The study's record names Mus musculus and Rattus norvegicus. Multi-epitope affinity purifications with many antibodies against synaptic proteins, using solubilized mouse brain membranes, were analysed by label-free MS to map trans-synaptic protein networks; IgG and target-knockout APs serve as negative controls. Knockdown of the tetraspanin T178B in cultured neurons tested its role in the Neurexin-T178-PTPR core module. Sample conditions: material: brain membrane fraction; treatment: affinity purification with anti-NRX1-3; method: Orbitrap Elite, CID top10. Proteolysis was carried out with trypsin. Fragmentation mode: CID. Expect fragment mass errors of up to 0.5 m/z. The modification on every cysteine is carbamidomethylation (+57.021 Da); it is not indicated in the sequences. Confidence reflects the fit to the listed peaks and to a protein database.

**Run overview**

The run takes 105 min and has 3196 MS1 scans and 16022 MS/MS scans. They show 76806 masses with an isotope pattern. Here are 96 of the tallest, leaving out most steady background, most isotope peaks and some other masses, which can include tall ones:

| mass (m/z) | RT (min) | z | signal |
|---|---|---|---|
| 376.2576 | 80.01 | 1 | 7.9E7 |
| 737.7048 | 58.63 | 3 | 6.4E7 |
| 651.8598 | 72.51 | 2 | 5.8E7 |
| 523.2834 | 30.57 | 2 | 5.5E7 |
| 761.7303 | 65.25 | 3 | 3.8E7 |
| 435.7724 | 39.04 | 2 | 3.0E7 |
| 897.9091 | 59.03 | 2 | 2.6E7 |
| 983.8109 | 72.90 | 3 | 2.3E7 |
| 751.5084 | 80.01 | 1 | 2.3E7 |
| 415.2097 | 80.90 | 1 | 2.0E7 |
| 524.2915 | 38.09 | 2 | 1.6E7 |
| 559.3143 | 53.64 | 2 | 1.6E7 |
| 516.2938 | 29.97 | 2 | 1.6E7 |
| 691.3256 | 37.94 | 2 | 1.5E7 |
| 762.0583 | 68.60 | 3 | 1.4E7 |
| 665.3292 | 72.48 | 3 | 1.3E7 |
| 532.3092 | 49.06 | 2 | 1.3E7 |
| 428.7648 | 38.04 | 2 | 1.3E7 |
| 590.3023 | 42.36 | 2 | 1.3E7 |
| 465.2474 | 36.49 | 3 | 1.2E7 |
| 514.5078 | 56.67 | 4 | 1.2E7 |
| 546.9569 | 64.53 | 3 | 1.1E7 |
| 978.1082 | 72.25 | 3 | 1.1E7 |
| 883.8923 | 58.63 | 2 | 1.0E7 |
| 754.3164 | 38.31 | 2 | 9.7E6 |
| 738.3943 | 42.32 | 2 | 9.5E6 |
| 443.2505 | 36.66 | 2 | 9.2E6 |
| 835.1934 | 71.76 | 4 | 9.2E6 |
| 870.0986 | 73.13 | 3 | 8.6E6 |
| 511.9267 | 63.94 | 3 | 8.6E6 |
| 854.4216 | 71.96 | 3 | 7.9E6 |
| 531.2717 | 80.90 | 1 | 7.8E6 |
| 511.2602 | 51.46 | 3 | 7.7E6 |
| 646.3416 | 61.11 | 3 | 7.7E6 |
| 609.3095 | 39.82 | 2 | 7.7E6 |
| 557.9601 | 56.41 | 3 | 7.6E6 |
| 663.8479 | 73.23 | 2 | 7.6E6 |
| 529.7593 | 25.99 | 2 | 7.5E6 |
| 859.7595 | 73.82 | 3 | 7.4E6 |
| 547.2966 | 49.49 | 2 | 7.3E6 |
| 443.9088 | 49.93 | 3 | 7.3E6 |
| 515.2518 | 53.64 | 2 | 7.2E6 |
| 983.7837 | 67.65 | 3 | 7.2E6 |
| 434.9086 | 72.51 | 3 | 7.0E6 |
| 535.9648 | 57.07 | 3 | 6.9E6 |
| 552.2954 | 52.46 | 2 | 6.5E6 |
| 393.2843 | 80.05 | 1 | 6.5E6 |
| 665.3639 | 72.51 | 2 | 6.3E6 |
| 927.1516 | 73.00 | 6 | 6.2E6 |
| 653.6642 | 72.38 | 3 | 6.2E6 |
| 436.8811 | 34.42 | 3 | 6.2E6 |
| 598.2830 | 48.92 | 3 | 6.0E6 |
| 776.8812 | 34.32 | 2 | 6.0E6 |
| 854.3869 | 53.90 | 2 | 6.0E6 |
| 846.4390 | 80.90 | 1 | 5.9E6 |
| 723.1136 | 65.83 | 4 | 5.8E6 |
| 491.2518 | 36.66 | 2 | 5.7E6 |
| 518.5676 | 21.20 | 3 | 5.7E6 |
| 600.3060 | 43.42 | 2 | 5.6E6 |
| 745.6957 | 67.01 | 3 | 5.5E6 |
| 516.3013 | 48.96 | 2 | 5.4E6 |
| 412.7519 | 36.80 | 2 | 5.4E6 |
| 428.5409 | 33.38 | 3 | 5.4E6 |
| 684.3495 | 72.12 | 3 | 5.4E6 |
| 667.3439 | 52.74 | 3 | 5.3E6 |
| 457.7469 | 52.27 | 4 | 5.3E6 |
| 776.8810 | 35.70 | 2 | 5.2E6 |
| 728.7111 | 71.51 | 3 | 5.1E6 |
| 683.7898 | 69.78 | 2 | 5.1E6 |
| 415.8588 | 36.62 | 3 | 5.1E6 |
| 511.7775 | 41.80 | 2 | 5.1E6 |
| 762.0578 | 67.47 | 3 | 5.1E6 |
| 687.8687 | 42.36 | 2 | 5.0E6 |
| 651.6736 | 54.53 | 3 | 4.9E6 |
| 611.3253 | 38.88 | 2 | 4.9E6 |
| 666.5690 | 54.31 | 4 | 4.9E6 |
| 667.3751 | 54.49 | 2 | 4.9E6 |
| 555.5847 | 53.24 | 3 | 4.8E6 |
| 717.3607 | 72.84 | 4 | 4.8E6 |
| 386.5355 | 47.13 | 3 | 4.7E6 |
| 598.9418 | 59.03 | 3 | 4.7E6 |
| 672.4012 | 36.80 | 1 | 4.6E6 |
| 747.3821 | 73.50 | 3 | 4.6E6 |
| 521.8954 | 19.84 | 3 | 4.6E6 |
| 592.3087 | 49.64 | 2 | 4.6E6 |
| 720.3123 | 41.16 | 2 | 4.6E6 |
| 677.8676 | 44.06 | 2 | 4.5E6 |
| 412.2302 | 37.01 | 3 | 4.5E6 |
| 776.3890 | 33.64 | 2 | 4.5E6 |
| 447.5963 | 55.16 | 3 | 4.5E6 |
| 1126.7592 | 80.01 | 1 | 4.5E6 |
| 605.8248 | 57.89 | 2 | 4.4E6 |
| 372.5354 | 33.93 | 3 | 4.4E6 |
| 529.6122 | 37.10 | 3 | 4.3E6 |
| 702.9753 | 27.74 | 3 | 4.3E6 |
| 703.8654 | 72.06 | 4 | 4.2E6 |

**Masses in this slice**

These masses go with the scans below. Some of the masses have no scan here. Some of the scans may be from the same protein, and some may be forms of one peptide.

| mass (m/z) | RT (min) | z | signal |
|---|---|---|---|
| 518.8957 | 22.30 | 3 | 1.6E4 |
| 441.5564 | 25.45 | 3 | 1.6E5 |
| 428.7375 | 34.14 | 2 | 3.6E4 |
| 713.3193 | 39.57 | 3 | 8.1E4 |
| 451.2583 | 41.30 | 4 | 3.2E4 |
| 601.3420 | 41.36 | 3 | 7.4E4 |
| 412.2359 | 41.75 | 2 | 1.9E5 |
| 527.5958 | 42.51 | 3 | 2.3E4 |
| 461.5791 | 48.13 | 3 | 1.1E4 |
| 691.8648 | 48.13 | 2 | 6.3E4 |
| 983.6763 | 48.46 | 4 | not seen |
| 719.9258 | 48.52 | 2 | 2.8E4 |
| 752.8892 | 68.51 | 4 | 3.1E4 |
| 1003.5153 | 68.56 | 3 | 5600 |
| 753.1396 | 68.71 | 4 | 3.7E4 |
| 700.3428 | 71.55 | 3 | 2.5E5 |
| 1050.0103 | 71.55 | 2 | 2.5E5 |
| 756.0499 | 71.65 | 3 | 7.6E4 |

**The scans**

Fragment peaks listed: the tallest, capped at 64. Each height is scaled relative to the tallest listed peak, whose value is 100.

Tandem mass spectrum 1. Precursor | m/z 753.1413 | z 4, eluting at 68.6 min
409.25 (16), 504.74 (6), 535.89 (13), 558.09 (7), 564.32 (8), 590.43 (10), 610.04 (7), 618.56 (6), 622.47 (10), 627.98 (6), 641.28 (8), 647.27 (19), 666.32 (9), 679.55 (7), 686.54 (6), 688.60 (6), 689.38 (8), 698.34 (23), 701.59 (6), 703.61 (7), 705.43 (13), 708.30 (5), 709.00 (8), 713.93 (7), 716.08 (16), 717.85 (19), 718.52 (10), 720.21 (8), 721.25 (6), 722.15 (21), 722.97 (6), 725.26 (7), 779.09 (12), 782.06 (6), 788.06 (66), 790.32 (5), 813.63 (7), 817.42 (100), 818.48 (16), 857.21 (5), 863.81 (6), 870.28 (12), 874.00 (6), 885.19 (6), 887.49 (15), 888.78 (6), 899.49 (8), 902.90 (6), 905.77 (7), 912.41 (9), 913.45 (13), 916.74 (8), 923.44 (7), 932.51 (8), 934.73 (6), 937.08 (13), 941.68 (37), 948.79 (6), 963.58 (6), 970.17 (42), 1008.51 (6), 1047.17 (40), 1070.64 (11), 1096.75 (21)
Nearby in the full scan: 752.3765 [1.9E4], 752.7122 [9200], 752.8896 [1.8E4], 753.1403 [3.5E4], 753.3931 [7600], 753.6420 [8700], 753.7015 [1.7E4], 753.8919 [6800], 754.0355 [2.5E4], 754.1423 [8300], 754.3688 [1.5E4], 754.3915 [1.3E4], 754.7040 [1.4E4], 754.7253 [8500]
ID: M[+15.9949]NHRDPLQPLLENPPLGPGVPTAFEPR via the M+1 peak 0.95
Ions assigned: y6 = 720.21 | y7 +P = 817.42 | y7²⁺ = 409.25 | y10 +PGV = 1070.64 | y10²⁺ = 535.89 | y14²⁺ = 717.85 | b8 = 1008.51 | b11²⁺ +PLL = 666.32 | b13²⁺ +EN = 788.06 | b15²⁺ +PP = 885.19 | b15³⁺ = 590.43 | b16²⁺ +L = 941.68 | b17²⁺ +G = 970.17 | b17³⁺ = 647.27 | b19²⁺ +PG = 1047.17 | b20²⁺ +V = 1096.75 | b24³⁺ = 870.28 | b25³⁺ +E = 913.45 | y8-NH3 = 899.49 | b13-H2O²⁺ = 779.09 | b16-H2O²⁺ = 932.51 | y7 13C = 818.48

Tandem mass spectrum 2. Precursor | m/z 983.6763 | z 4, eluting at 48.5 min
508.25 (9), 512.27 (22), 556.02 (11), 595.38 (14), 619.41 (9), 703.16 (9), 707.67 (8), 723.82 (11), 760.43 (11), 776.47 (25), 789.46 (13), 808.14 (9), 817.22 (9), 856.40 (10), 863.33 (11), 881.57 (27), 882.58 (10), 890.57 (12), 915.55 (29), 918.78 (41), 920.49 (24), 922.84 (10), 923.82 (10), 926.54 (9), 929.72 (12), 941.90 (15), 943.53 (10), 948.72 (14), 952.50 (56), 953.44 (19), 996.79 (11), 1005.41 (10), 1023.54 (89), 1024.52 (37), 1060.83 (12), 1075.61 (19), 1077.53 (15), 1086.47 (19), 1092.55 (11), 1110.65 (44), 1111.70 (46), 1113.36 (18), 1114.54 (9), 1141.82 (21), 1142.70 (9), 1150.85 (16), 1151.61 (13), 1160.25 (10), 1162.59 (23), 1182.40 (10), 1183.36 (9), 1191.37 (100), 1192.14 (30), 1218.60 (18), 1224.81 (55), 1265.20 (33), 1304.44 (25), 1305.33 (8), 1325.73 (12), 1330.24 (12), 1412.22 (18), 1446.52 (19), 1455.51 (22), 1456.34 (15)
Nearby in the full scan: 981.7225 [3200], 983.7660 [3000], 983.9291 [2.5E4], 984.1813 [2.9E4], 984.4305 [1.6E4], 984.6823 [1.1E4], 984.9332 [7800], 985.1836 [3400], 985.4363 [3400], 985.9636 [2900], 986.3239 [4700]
ID: NHEGGLSTSTEYQDIETEKTCPESQSPSEDSFVRS 0.90
Ions assigned: y4 = 508.25 | y5 +S = 595.38 | y8 +SED = 926.54 | y9 +P = 1023.54 | y10 +S = 1110.65 | y12 +SQ = 1325.73 | y14²⁺ +PE = 776.47 | y15²⁺ +C = 856.40 | y19²⁺ = 1086.47 | y20²⁺ +E = 1150.85 | b14²⁺ = 760.43 | b16²⁺ +IE = 881.57 | b19²⁺ +TEK = 1060.83 | b23²⁺ = 1304.44 | b26²⁺ +SQS = 1455.51 | y9-H2O = 1005.41 | y10-H2O = 1092.55 | b11 or b30³⁺ = 1113.36 | b21²⁺ or b32³⁺ = 1191.37 | y9 13C = 1024.52

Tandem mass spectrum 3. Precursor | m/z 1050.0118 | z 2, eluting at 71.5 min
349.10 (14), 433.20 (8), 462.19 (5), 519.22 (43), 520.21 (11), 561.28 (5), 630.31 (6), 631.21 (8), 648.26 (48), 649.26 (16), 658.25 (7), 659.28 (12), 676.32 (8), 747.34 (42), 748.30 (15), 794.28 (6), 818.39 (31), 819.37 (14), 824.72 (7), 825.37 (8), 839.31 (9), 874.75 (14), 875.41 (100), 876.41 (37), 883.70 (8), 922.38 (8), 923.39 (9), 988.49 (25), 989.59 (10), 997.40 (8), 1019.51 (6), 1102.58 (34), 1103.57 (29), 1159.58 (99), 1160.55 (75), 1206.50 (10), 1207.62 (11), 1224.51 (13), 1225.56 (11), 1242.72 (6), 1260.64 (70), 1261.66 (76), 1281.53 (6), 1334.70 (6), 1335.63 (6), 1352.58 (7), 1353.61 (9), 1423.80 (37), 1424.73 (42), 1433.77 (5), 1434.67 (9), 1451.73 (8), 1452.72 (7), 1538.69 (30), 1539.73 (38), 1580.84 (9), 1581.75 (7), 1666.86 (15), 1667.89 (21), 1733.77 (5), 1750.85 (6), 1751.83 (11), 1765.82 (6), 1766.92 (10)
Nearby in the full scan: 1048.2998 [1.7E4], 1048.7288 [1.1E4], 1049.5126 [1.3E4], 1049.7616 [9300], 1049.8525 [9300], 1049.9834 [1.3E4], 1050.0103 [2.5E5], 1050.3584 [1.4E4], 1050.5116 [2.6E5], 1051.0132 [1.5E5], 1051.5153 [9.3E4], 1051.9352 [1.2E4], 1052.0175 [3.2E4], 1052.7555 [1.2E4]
ID: WFVQDYTGGGLGAVEGLSSR 0.99
Ions assigned: y3 +SSR = 349.10 | y4 +L = 462.19 | y5 +G = 519.22 | y6 +E = 648.26 | y7 +V = 747.34 | y8 +A = 818.39 | y9 +G = 875.41 | y10 +L = 988.49 | y12 +GG = 1102.58 | y13 +G = 1159.58 | y14 +T = 1260.64 | y15 +Y = 1423.80 | y16 +D = 1538.69 | y17 +Q = 1666.86 | y18 +V = 1765.82 | y18²⁺ = 883.70 | b3 +WFV = 433.20 | b4 +Q = 561.28 | b5 +D = 676.32 | b6 +Y = 839.31 | b8 +TG = 997.40 | b11 +GGL = 1224.51 | b12 +G = 1281.53 | b13 +A = 1352.58 | b14 +V = 1451.73 | b17 +EGL = 1750.85 | y6-H2O = 630.31 | y14-H2O = 1242.72 | b5-H2O = 658.25 | b5-NH3 = 659.28 | b7-H2O = 922.38 | b7-NH3 = 923.39 | b11-H2O = 1206.50 | b13-H2O = 1334.70 | b13-NH3 = 1335.63 | b14-H2O = 1433.77 | b14-NH3 = 1434.67 | b17-NH3 = 1733.77 | y6-NH3 or y14²⁺ = 631.21 | y5 13C = 520.21 | y6 13C = 649.26 | y7 13C = 748.30 | y8 13C = 819.37 | y9 13C = 876.41 | y10 13C = 989.59 | y12 13C = 1103.57 | y13 13C = 1160.55 | b11 13C = 1225.56 | b14 13C = 1452.72

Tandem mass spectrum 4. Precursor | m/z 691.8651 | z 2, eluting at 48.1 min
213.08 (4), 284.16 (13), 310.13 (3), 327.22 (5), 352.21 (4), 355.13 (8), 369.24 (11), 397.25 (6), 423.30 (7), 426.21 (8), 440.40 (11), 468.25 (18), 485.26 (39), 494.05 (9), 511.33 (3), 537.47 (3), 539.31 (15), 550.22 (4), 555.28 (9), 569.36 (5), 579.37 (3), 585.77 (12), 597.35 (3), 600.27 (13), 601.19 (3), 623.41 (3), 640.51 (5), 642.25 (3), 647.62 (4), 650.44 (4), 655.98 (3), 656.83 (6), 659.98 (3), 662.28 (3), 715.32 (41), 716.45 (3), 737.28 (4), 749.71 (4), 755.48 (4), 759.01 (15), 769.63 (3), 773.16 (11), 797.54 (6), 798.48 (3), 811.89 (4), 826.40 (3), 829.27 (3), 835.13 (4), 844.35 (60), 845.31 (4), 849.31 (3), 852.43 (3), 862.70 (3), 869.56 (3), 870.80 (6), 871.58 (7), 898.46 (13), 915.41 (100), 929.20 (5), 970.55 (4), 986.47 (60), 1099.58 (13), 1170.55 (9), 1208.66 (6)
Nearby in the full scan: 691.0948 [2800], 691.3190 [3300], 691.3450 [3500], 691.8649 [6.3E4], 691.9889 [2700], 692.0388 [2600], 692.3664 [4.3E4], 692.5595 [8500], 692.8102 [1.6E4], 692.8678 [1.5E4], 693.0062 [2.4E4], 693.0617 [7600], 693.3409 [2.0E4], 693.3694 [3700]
ID: VLALAAES[+27.9949]DPNVR 0.85; alternatively something else 0.15
Ions assigned: y4 = 485.26 | y5 +D = 600.27 | y6 +S[+27.9949] = 715.32 | y7 +E = 844.35 | y8 +A = 915.41 | y9 +A = 986.47 | y9²⁺ = 494.05 | y10 +L = 1099.58 | y10²⁺ = 550.22 | y11 +A = 1170.55 | y11²⁺ = 585.77 | b2 +VL = 213.08 | b3 +A = 284.16 | b4 +L = 397.25 | b5 +A = 468.25 | b6 +A = 539.31 | b9 +ES[+27.9949]D = 898.46 | b12 +PNV = 1208.66 | y7-H2O = 826.40 | b7-H2O = 650.44 | a4 = 369.24 | a5 = 440.40 | a6 = 511.33 | y5 13C = 601.19 | y6 13C = 716.45 | y7 13C = 845.31

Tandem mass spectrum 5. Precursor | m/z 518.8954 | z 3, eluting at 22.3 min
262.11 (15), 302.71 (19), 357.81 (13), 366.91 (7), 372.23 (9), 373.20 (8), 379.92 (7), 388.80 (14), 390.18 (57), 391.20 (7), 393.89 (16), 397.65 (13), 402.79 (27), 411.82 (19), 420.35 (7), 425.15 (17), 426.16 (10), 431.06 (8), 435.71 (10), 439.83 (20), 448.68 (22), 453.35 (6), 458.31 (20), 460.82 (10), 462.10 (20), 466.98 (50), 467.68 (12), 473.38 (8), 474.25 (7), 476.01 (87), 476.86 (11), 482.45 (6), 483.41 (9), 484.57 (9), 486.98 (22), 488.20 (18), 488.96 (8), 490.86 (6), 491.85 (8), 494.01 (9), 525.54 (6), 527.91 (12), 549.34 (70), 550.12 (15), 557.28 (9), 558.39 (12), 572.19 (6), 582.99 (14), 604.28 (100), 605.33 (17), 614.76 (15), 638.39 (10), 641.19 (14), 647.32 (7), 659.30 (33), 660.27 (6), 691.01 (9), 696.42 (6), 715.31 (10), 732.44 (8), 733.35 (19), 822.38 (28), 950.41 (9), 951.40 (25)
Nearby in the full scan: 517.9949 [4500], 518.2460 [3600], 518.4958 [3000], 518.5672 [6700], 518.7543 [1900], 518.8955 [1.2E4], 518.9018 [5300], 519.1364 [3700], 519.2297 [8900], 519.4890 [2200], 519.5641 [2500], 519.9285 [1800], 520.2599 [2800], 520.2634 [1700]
ID: NRDEGSYQ[+0.9840]VDQSR 0.95
Ions assigned: y2 +SR = 262.11 | y3 +Q = 390.18 | y5 +VD = 604.28 | y5²⁺ = 302.71 | y6 +Q[+0.9840] = 733.35 | y7²⁺ +Y = 448.68 | b5 = 572.19 | b6 +S = 659.30 | b7 +Y = 822.38 | b7²⁺ = 411.82 | b8 +Q[+0.9840] = 951.40 | b8²⁺ = 476.01 | b11²⁺ +VDQ = 647.32 | b12²⁺ +S = 691.01 | y3-H2O = 372.23 | b7-H2O²⁺ = 402.79 | b11-H2O²⁺ = 638.39 | y3 13C = 391.20 | y5 13C = 605.33 | b6 13C = 660.27

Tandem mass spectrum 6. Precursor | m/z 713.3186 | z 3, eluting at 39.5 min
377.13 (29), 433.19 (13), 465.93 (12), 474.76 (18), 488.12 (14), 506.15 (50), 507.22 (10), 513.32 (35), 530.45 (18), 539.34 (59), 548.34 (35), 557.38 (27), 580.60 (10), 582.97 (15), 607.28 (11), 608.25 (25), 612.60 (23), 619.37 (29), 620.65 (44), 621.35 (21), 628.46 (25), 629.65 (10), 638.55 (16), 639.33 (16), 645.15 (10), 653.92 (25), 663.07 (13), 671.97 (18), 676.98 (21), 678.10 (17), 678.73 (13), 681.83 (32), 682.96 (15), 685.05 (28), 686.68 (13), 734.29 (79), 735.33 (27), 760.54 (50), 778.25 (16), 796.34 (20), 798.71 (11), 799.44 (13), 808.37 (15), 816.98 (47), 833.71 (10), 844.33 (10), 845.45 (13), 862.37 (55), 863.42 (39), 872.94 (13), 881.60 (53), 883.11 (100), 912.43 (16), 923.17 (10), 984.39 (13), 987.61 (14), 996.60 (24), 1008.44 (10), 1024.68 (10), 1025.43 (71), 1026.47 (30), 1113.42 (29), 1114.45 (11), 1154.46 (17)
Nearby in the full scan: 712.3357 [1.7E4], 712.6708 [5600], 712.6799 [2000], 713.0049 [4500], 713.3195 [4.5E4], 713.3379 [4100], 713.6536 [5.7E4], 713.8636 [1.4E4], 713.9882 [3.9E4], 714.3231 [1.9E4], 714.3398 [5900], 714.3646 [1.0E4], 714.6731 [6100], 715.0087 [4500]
ID: NHEGGLSTSTEYQDIETEK 0.99
Ions assigned: y3 +TEK = 377.13 | y4 +E = 506.15 | y5 +I = 619.37 | y6 +D = 734.29 | y7 +Q = 862.37 | y8 +Y = 1025.43 | y8²⁺ = 513.32 | y9 +E = 1154.46 | y10²⁺ +T = 628.46 | y11²⁺ +S = 671.97 | b6 = 608.25 | b8 +ST = 796.34 | b10 +ST = 984.39 | b11 +E = 1113.42 | b11²⁺ = 557.38 | b14²⁺ +YQD = 760.54 | b15²⁺ +I = 816.98 | b16²⁺ +E = 881.60 | b18²⁺ +TE = 996.60 | y7-H2O = 844.33 | y8-NH3 = 1008.44 | b8-H2O = 778.25 | b9-H2O²⁺ = 433.19 | b11-H2O²⁺ = 548.34 | y4 13C = 507.22 | y6 13C = 735.33 | y7 13C = 863.42 | y8 13C = 1026.47 | b11 13C = 1114.45

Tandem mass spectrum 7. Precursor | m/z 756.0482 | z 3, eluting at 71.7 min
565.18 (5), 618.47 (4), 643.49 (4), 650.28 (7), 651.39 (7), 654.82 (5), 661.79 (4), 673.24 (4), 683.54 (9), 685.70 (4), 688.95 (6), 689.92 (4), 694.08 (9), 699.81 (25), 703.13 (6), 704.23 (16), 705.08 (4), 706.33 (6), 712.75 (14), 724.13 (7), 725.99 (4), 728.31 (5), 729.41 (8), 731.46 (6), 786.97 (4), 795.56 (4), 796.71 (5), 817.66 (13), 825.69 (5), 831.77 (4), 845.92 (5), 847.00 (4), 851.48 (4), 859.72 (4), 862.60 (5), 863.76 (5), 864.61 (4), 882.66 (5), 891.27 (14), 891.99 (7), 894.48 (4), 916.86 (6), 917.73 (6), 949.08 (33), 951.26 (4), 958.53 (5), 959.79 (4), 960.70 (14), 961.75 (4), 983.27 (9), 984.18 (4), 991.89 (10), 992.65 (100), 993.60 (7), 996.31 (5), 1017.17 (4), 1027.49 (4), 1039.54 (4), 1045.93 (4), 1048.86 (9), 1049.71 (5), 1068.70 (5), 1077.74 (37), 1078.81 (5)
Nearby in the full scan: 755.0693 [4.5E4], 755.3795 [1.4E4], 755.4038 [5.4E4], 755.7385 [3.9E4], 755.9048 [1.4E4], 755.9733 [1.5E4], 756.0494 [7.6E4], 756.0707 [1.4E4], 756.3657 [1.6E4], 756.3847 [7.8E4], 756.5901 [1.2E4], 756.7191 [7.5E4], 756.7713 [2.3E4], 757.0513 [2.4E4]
ID: not identified

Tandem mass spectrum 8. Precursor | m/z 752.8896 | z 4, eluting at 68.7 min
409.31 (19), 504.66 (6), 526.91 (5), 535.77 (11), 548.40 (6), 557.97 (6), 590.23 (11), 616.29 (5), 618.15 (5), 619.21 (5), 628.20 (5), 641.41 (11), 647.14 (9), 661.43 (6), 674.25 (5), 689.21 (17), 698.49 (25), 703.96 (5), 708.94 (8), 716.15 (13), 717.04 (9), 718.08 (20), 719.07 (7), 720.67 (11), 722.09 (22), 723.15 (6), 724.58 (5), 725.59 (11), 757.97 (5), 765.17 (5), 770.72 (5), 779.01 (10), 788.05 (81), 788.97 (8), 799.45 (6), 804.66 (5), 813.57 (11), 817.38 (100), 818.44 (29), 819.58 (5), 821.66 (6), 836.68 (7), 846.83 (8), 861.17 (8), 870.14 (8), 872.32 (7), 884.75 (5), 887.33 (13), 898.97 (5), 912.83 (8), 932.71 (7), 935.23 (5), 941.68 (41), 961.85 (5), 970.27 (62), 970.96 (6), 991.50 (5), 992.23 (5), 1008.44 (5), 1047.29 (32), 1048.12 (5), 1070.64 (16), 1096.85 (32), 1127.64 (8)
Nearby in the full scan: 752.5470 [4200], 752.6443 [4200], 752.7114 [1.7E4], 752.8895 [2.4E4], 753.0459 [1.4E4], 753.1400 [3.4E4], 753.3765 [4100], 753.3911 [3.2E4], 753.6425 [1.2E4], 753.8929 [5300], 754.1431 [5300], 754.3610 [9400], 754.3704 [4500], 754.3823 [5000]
ID: M[+15.9949]NHRDPLQPLLENPPLGPGVPTAFEPR 0.98
Ions assigned: y4 = 548.40 | y6 +TA = 720.67 | y7 +P = 817.38 | y7²⁺ = 409.31 | y10 +PGV = 1070.64 | y10²⁺ = 535.77 | y11 +G = 1127.64 | y14²⁺ +PPL = 718.08 | b8 = 1008.44 | b13²⁺ = 788.05 | b14²⁺ +P = 836.68 | b16²⁺ +PL = 941.68 | b17²⁺ +G = 970.27 | b17³⁺ = 647.14 | b19²⁺ +PG = 1047.29 | b19³⁺ = 698.49 | b20²⁺ +V = 1096.85 | y7-H2O = 799.45 | b8-NH3 = 991.50 | b13-H2O²⁺ = 779.01 | y7 13C = 818.44

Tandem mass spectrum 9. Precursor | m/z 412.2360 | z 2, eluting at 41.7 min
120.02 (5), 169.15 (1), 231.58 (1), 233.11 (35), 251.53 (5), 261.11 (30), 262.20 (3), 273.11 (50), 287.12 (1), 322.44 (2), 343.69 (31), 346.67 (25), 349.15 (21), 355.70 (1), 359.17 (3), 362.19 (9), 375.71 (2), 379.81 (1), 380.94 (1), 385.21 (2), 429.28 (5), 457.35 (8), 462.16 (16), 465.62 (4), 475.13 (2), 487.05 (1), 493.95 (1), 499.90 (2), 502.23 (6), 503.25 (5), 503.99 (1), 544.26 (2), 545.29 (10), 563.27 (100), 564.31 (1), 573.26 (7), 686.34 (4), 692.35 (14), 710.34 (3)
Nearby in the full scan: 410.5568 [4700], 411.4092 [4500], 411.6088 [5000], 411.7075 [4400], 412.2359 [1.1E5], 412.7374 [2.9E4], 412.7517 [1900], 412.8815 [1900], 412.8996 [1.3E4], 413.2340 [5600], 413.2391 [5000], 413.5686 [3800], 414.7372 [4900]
ID: LFTISSR 0.50; alternatively IFTISSR 0.50
These differ only by I and L, which have the same mass.
Ions assigned for the first candidate: y3 +SSR = 349.15 | y4 +I = 462.16 | y5 +T = 563.27 | y6 +F = 710.34 | b2 +LF = 261.11 | b3 +T = 362.19 | b4 +I = 475.13 | y5-H2O = 545.29 | y5-H2O²⁺ = 273.11 | y6-H2O = 692.35 | y6-H2O²⁺ = 346.67 | b4-H2O = 457.35 | b5-H2O = 544.26 | a2 = 233.11 | F immonium = 120.02 | y5 13C = 564.31

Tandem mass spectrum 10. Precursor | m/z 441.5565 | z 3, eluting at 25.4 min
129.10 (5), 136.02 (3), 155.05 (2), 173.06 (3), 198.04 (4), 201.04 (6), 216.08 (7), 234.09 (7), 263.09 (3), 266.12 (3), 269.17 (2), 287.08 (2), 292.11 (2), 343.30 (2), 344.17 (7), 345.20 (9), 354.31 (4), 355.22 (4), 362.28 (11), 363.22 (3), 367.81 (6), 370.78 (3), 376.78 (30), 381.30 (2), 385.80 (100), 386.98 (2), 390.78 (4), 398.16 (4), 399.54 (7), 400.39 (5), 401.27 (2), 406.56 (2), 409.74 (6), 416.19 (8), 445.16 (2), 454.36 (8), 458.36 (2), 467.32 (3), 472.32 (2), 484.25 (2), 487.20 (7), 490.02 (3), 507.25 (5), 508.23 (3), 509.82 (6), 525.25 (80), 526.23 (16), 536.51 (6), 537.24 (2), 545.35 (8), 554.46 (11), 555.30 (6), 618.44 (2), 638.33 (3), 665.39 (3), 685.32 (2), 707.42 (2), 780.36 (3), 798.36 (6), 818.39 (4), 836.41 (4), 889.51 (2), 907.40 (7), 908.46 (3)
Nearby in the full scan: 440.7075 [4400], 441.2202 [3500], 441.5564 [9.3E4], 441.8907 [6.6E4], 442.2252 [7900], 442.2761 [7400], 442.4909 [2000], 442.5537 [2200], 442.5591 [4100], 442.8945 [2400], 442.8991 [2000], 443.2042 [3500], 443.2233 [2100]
ID: no peptide assigned

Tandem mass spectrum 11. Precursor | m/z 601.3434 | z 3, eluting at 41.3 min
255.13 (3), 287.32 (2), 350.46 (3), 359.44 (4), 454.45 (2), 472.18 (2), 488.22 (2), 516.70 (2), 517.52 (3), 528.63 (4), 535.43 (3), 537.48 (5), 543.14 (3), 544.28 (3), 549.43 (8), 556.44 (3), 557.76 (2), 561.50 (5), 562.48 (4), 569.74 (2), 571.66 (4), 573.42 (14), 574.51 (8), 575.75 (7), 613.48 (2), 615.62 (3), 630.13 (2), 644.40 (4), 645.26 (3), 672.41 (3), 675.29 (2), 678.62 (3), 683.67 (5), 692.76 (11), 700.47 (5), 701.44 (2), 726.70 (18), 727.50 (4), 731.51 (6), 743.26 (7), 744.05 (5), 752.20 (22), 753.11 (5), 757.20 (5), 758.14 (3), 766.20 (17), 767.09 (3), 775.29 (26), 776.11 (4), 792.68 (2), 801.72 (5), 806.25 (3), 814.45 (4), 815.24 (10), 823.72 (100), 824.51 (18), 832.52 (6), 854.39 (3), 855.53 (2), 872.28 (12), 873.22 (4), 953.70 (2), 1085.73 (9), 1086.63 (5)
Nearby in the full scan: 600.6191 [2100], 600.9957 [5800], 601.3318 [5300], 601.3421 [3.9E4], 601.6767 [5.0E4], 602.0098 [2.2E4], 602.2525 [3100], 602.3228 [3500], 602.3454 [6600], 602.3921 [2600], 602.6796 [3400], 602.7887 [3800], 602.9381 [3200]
ID: RPPPLRPGVTSAPGFPR 0.99
Ions assigned: y5 = 573.42 | y6 +A = 644.40 | y7 +S = 731.51 | y8 +T = 832.52 | y11 +PGV = 1085.73 | y14²⁺ +PLR = 726.70 | y15²⁺ +P = 775.29 | y16²⁺ +P = 823.72 | y16³⁺ = 549.43 | b5 = 561.50 | b12²⁺ = 615.62 | b14²⁺ +PG = 692.76 | b15²⁺ or y15-H2O²⁺ = 766.20 | y11 13C = 1086.63

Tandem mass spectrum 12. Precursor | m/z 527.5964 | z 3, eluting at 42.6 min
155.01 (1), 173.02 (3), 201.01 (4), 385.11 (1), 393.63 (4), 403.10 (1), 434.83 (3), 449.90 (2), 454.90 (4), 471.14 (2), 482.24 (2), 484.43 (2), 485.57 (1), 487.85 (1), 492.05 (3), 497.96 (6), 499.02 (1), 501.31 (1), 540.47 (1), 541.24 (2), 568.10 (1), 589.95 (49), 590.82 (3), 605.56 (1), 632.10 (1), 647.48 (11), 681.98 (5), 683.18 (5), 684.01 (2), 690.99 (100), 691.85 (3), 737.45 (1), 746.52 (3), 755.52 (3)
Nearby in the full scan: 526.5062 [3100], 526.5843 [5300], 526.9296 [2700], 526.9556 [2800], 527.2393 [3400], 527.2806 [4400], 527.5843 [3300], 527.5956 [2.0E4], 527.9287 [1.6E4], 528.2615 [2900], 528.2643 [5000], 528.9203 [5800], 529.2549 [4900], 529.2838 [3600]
ID: AESDPNVRTEGHLR 0.99
Ions assigned: y7²⁺ = 434.83 | y10²⁺ +PNV = 589.95 | y10³⁺ = 393.63 | y12²⁺ +SD = 690.99 | y13²⁺ +E = 755.52 | b2 +AE = 201.01 | y12-H2O²⁺ = 681.98 | y13-H2O²⁺ = 746.52 | a2 = 173.02 | b12²⁺ or y11²⁺ = 647.48

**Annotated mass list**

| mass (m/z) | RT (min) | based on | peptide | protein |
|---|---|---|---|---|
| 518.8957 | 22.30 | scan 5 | NRDEGSYQ[+0.9840]VDQSR | Nrxn2 |
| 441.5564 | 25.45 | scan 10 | unknown | - |
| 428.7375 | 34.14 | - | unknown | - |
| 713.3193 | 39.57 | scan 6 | NHEGGLSTSTEYQDIETEK | Slco3a1 (or a close relative) |
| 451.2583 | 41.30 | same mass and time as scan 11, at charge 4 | RPPPLRPGVTSAPGFPR | Nrxn2 |
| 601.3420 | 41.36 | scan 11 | RPPPLRPGVTSAPGFPR | Nrxn2 |
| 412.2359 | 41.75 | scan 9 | LFTISSR (I or L uncertain) | Xkr6 |
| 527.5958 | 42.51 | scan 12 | AESDPNVRTEGHLR | Nrxn2 |
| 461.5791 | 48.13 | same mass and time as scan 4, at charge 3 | VLALAAES[+27.9949]DPNVR | Nrxn2 |
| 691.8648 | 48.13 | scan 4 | VLALAAES[+27.9949]DPNVR | Nrxn2 |
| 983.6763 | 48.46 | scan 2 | NHEGGLSTSTEYQDIETEKTCPESQSPSEDSFVRS | Slco3a1 (or a close relative) |
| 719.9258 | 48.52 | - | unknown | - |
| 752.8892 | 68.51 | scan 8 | M[+15.9949]NHRDPLQPLLENPPLGPGVPTAFEPR | Nrxn2 |
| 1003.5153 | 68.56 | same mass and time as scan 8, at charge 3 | M[+15.9949]NHRDPLQPLLENPPLGPGVPTAFEPR | Nrxn2 |
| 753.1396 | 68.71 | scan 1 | M[+15.9949]NHRDPLQPLLENPPLGPGVPTAFEPR via the M+1 peak | Nrxn2 |
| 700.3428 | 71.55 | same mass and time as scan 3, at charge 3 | WFVQDYTGGGLGAVEGLSSR | Xkr6 |
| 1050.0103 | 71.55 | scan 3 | WFVQDYTGGGLGAVEGLSSR | Xkr6 |
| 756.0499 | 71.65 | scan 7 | unknown | - |

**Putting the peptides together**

- Scans 1, 4, 5, 8, 11 and 12: 5 peptides of Neurexin-2 (Nrxn2, E9Q7X7). These scans cover residues 1320-1338, 1563-1606 and 1660-1672 of its 1710 residues.
- Scans 2 and 6: 2 peptides of Isoform 2 of Solute carrier organic anion transporter family member 3A1 (Slco3a1, Q8R3L5-2). These scans cover residues 658-692 of its 692 residues. Each could also come from a close relative.
- Scans 3 and 9: 2 peptides of XK-related protein 6 (Xkr6, E9Q6C8). These scans cover residues 180-199 and 362-368 of its 638 residues.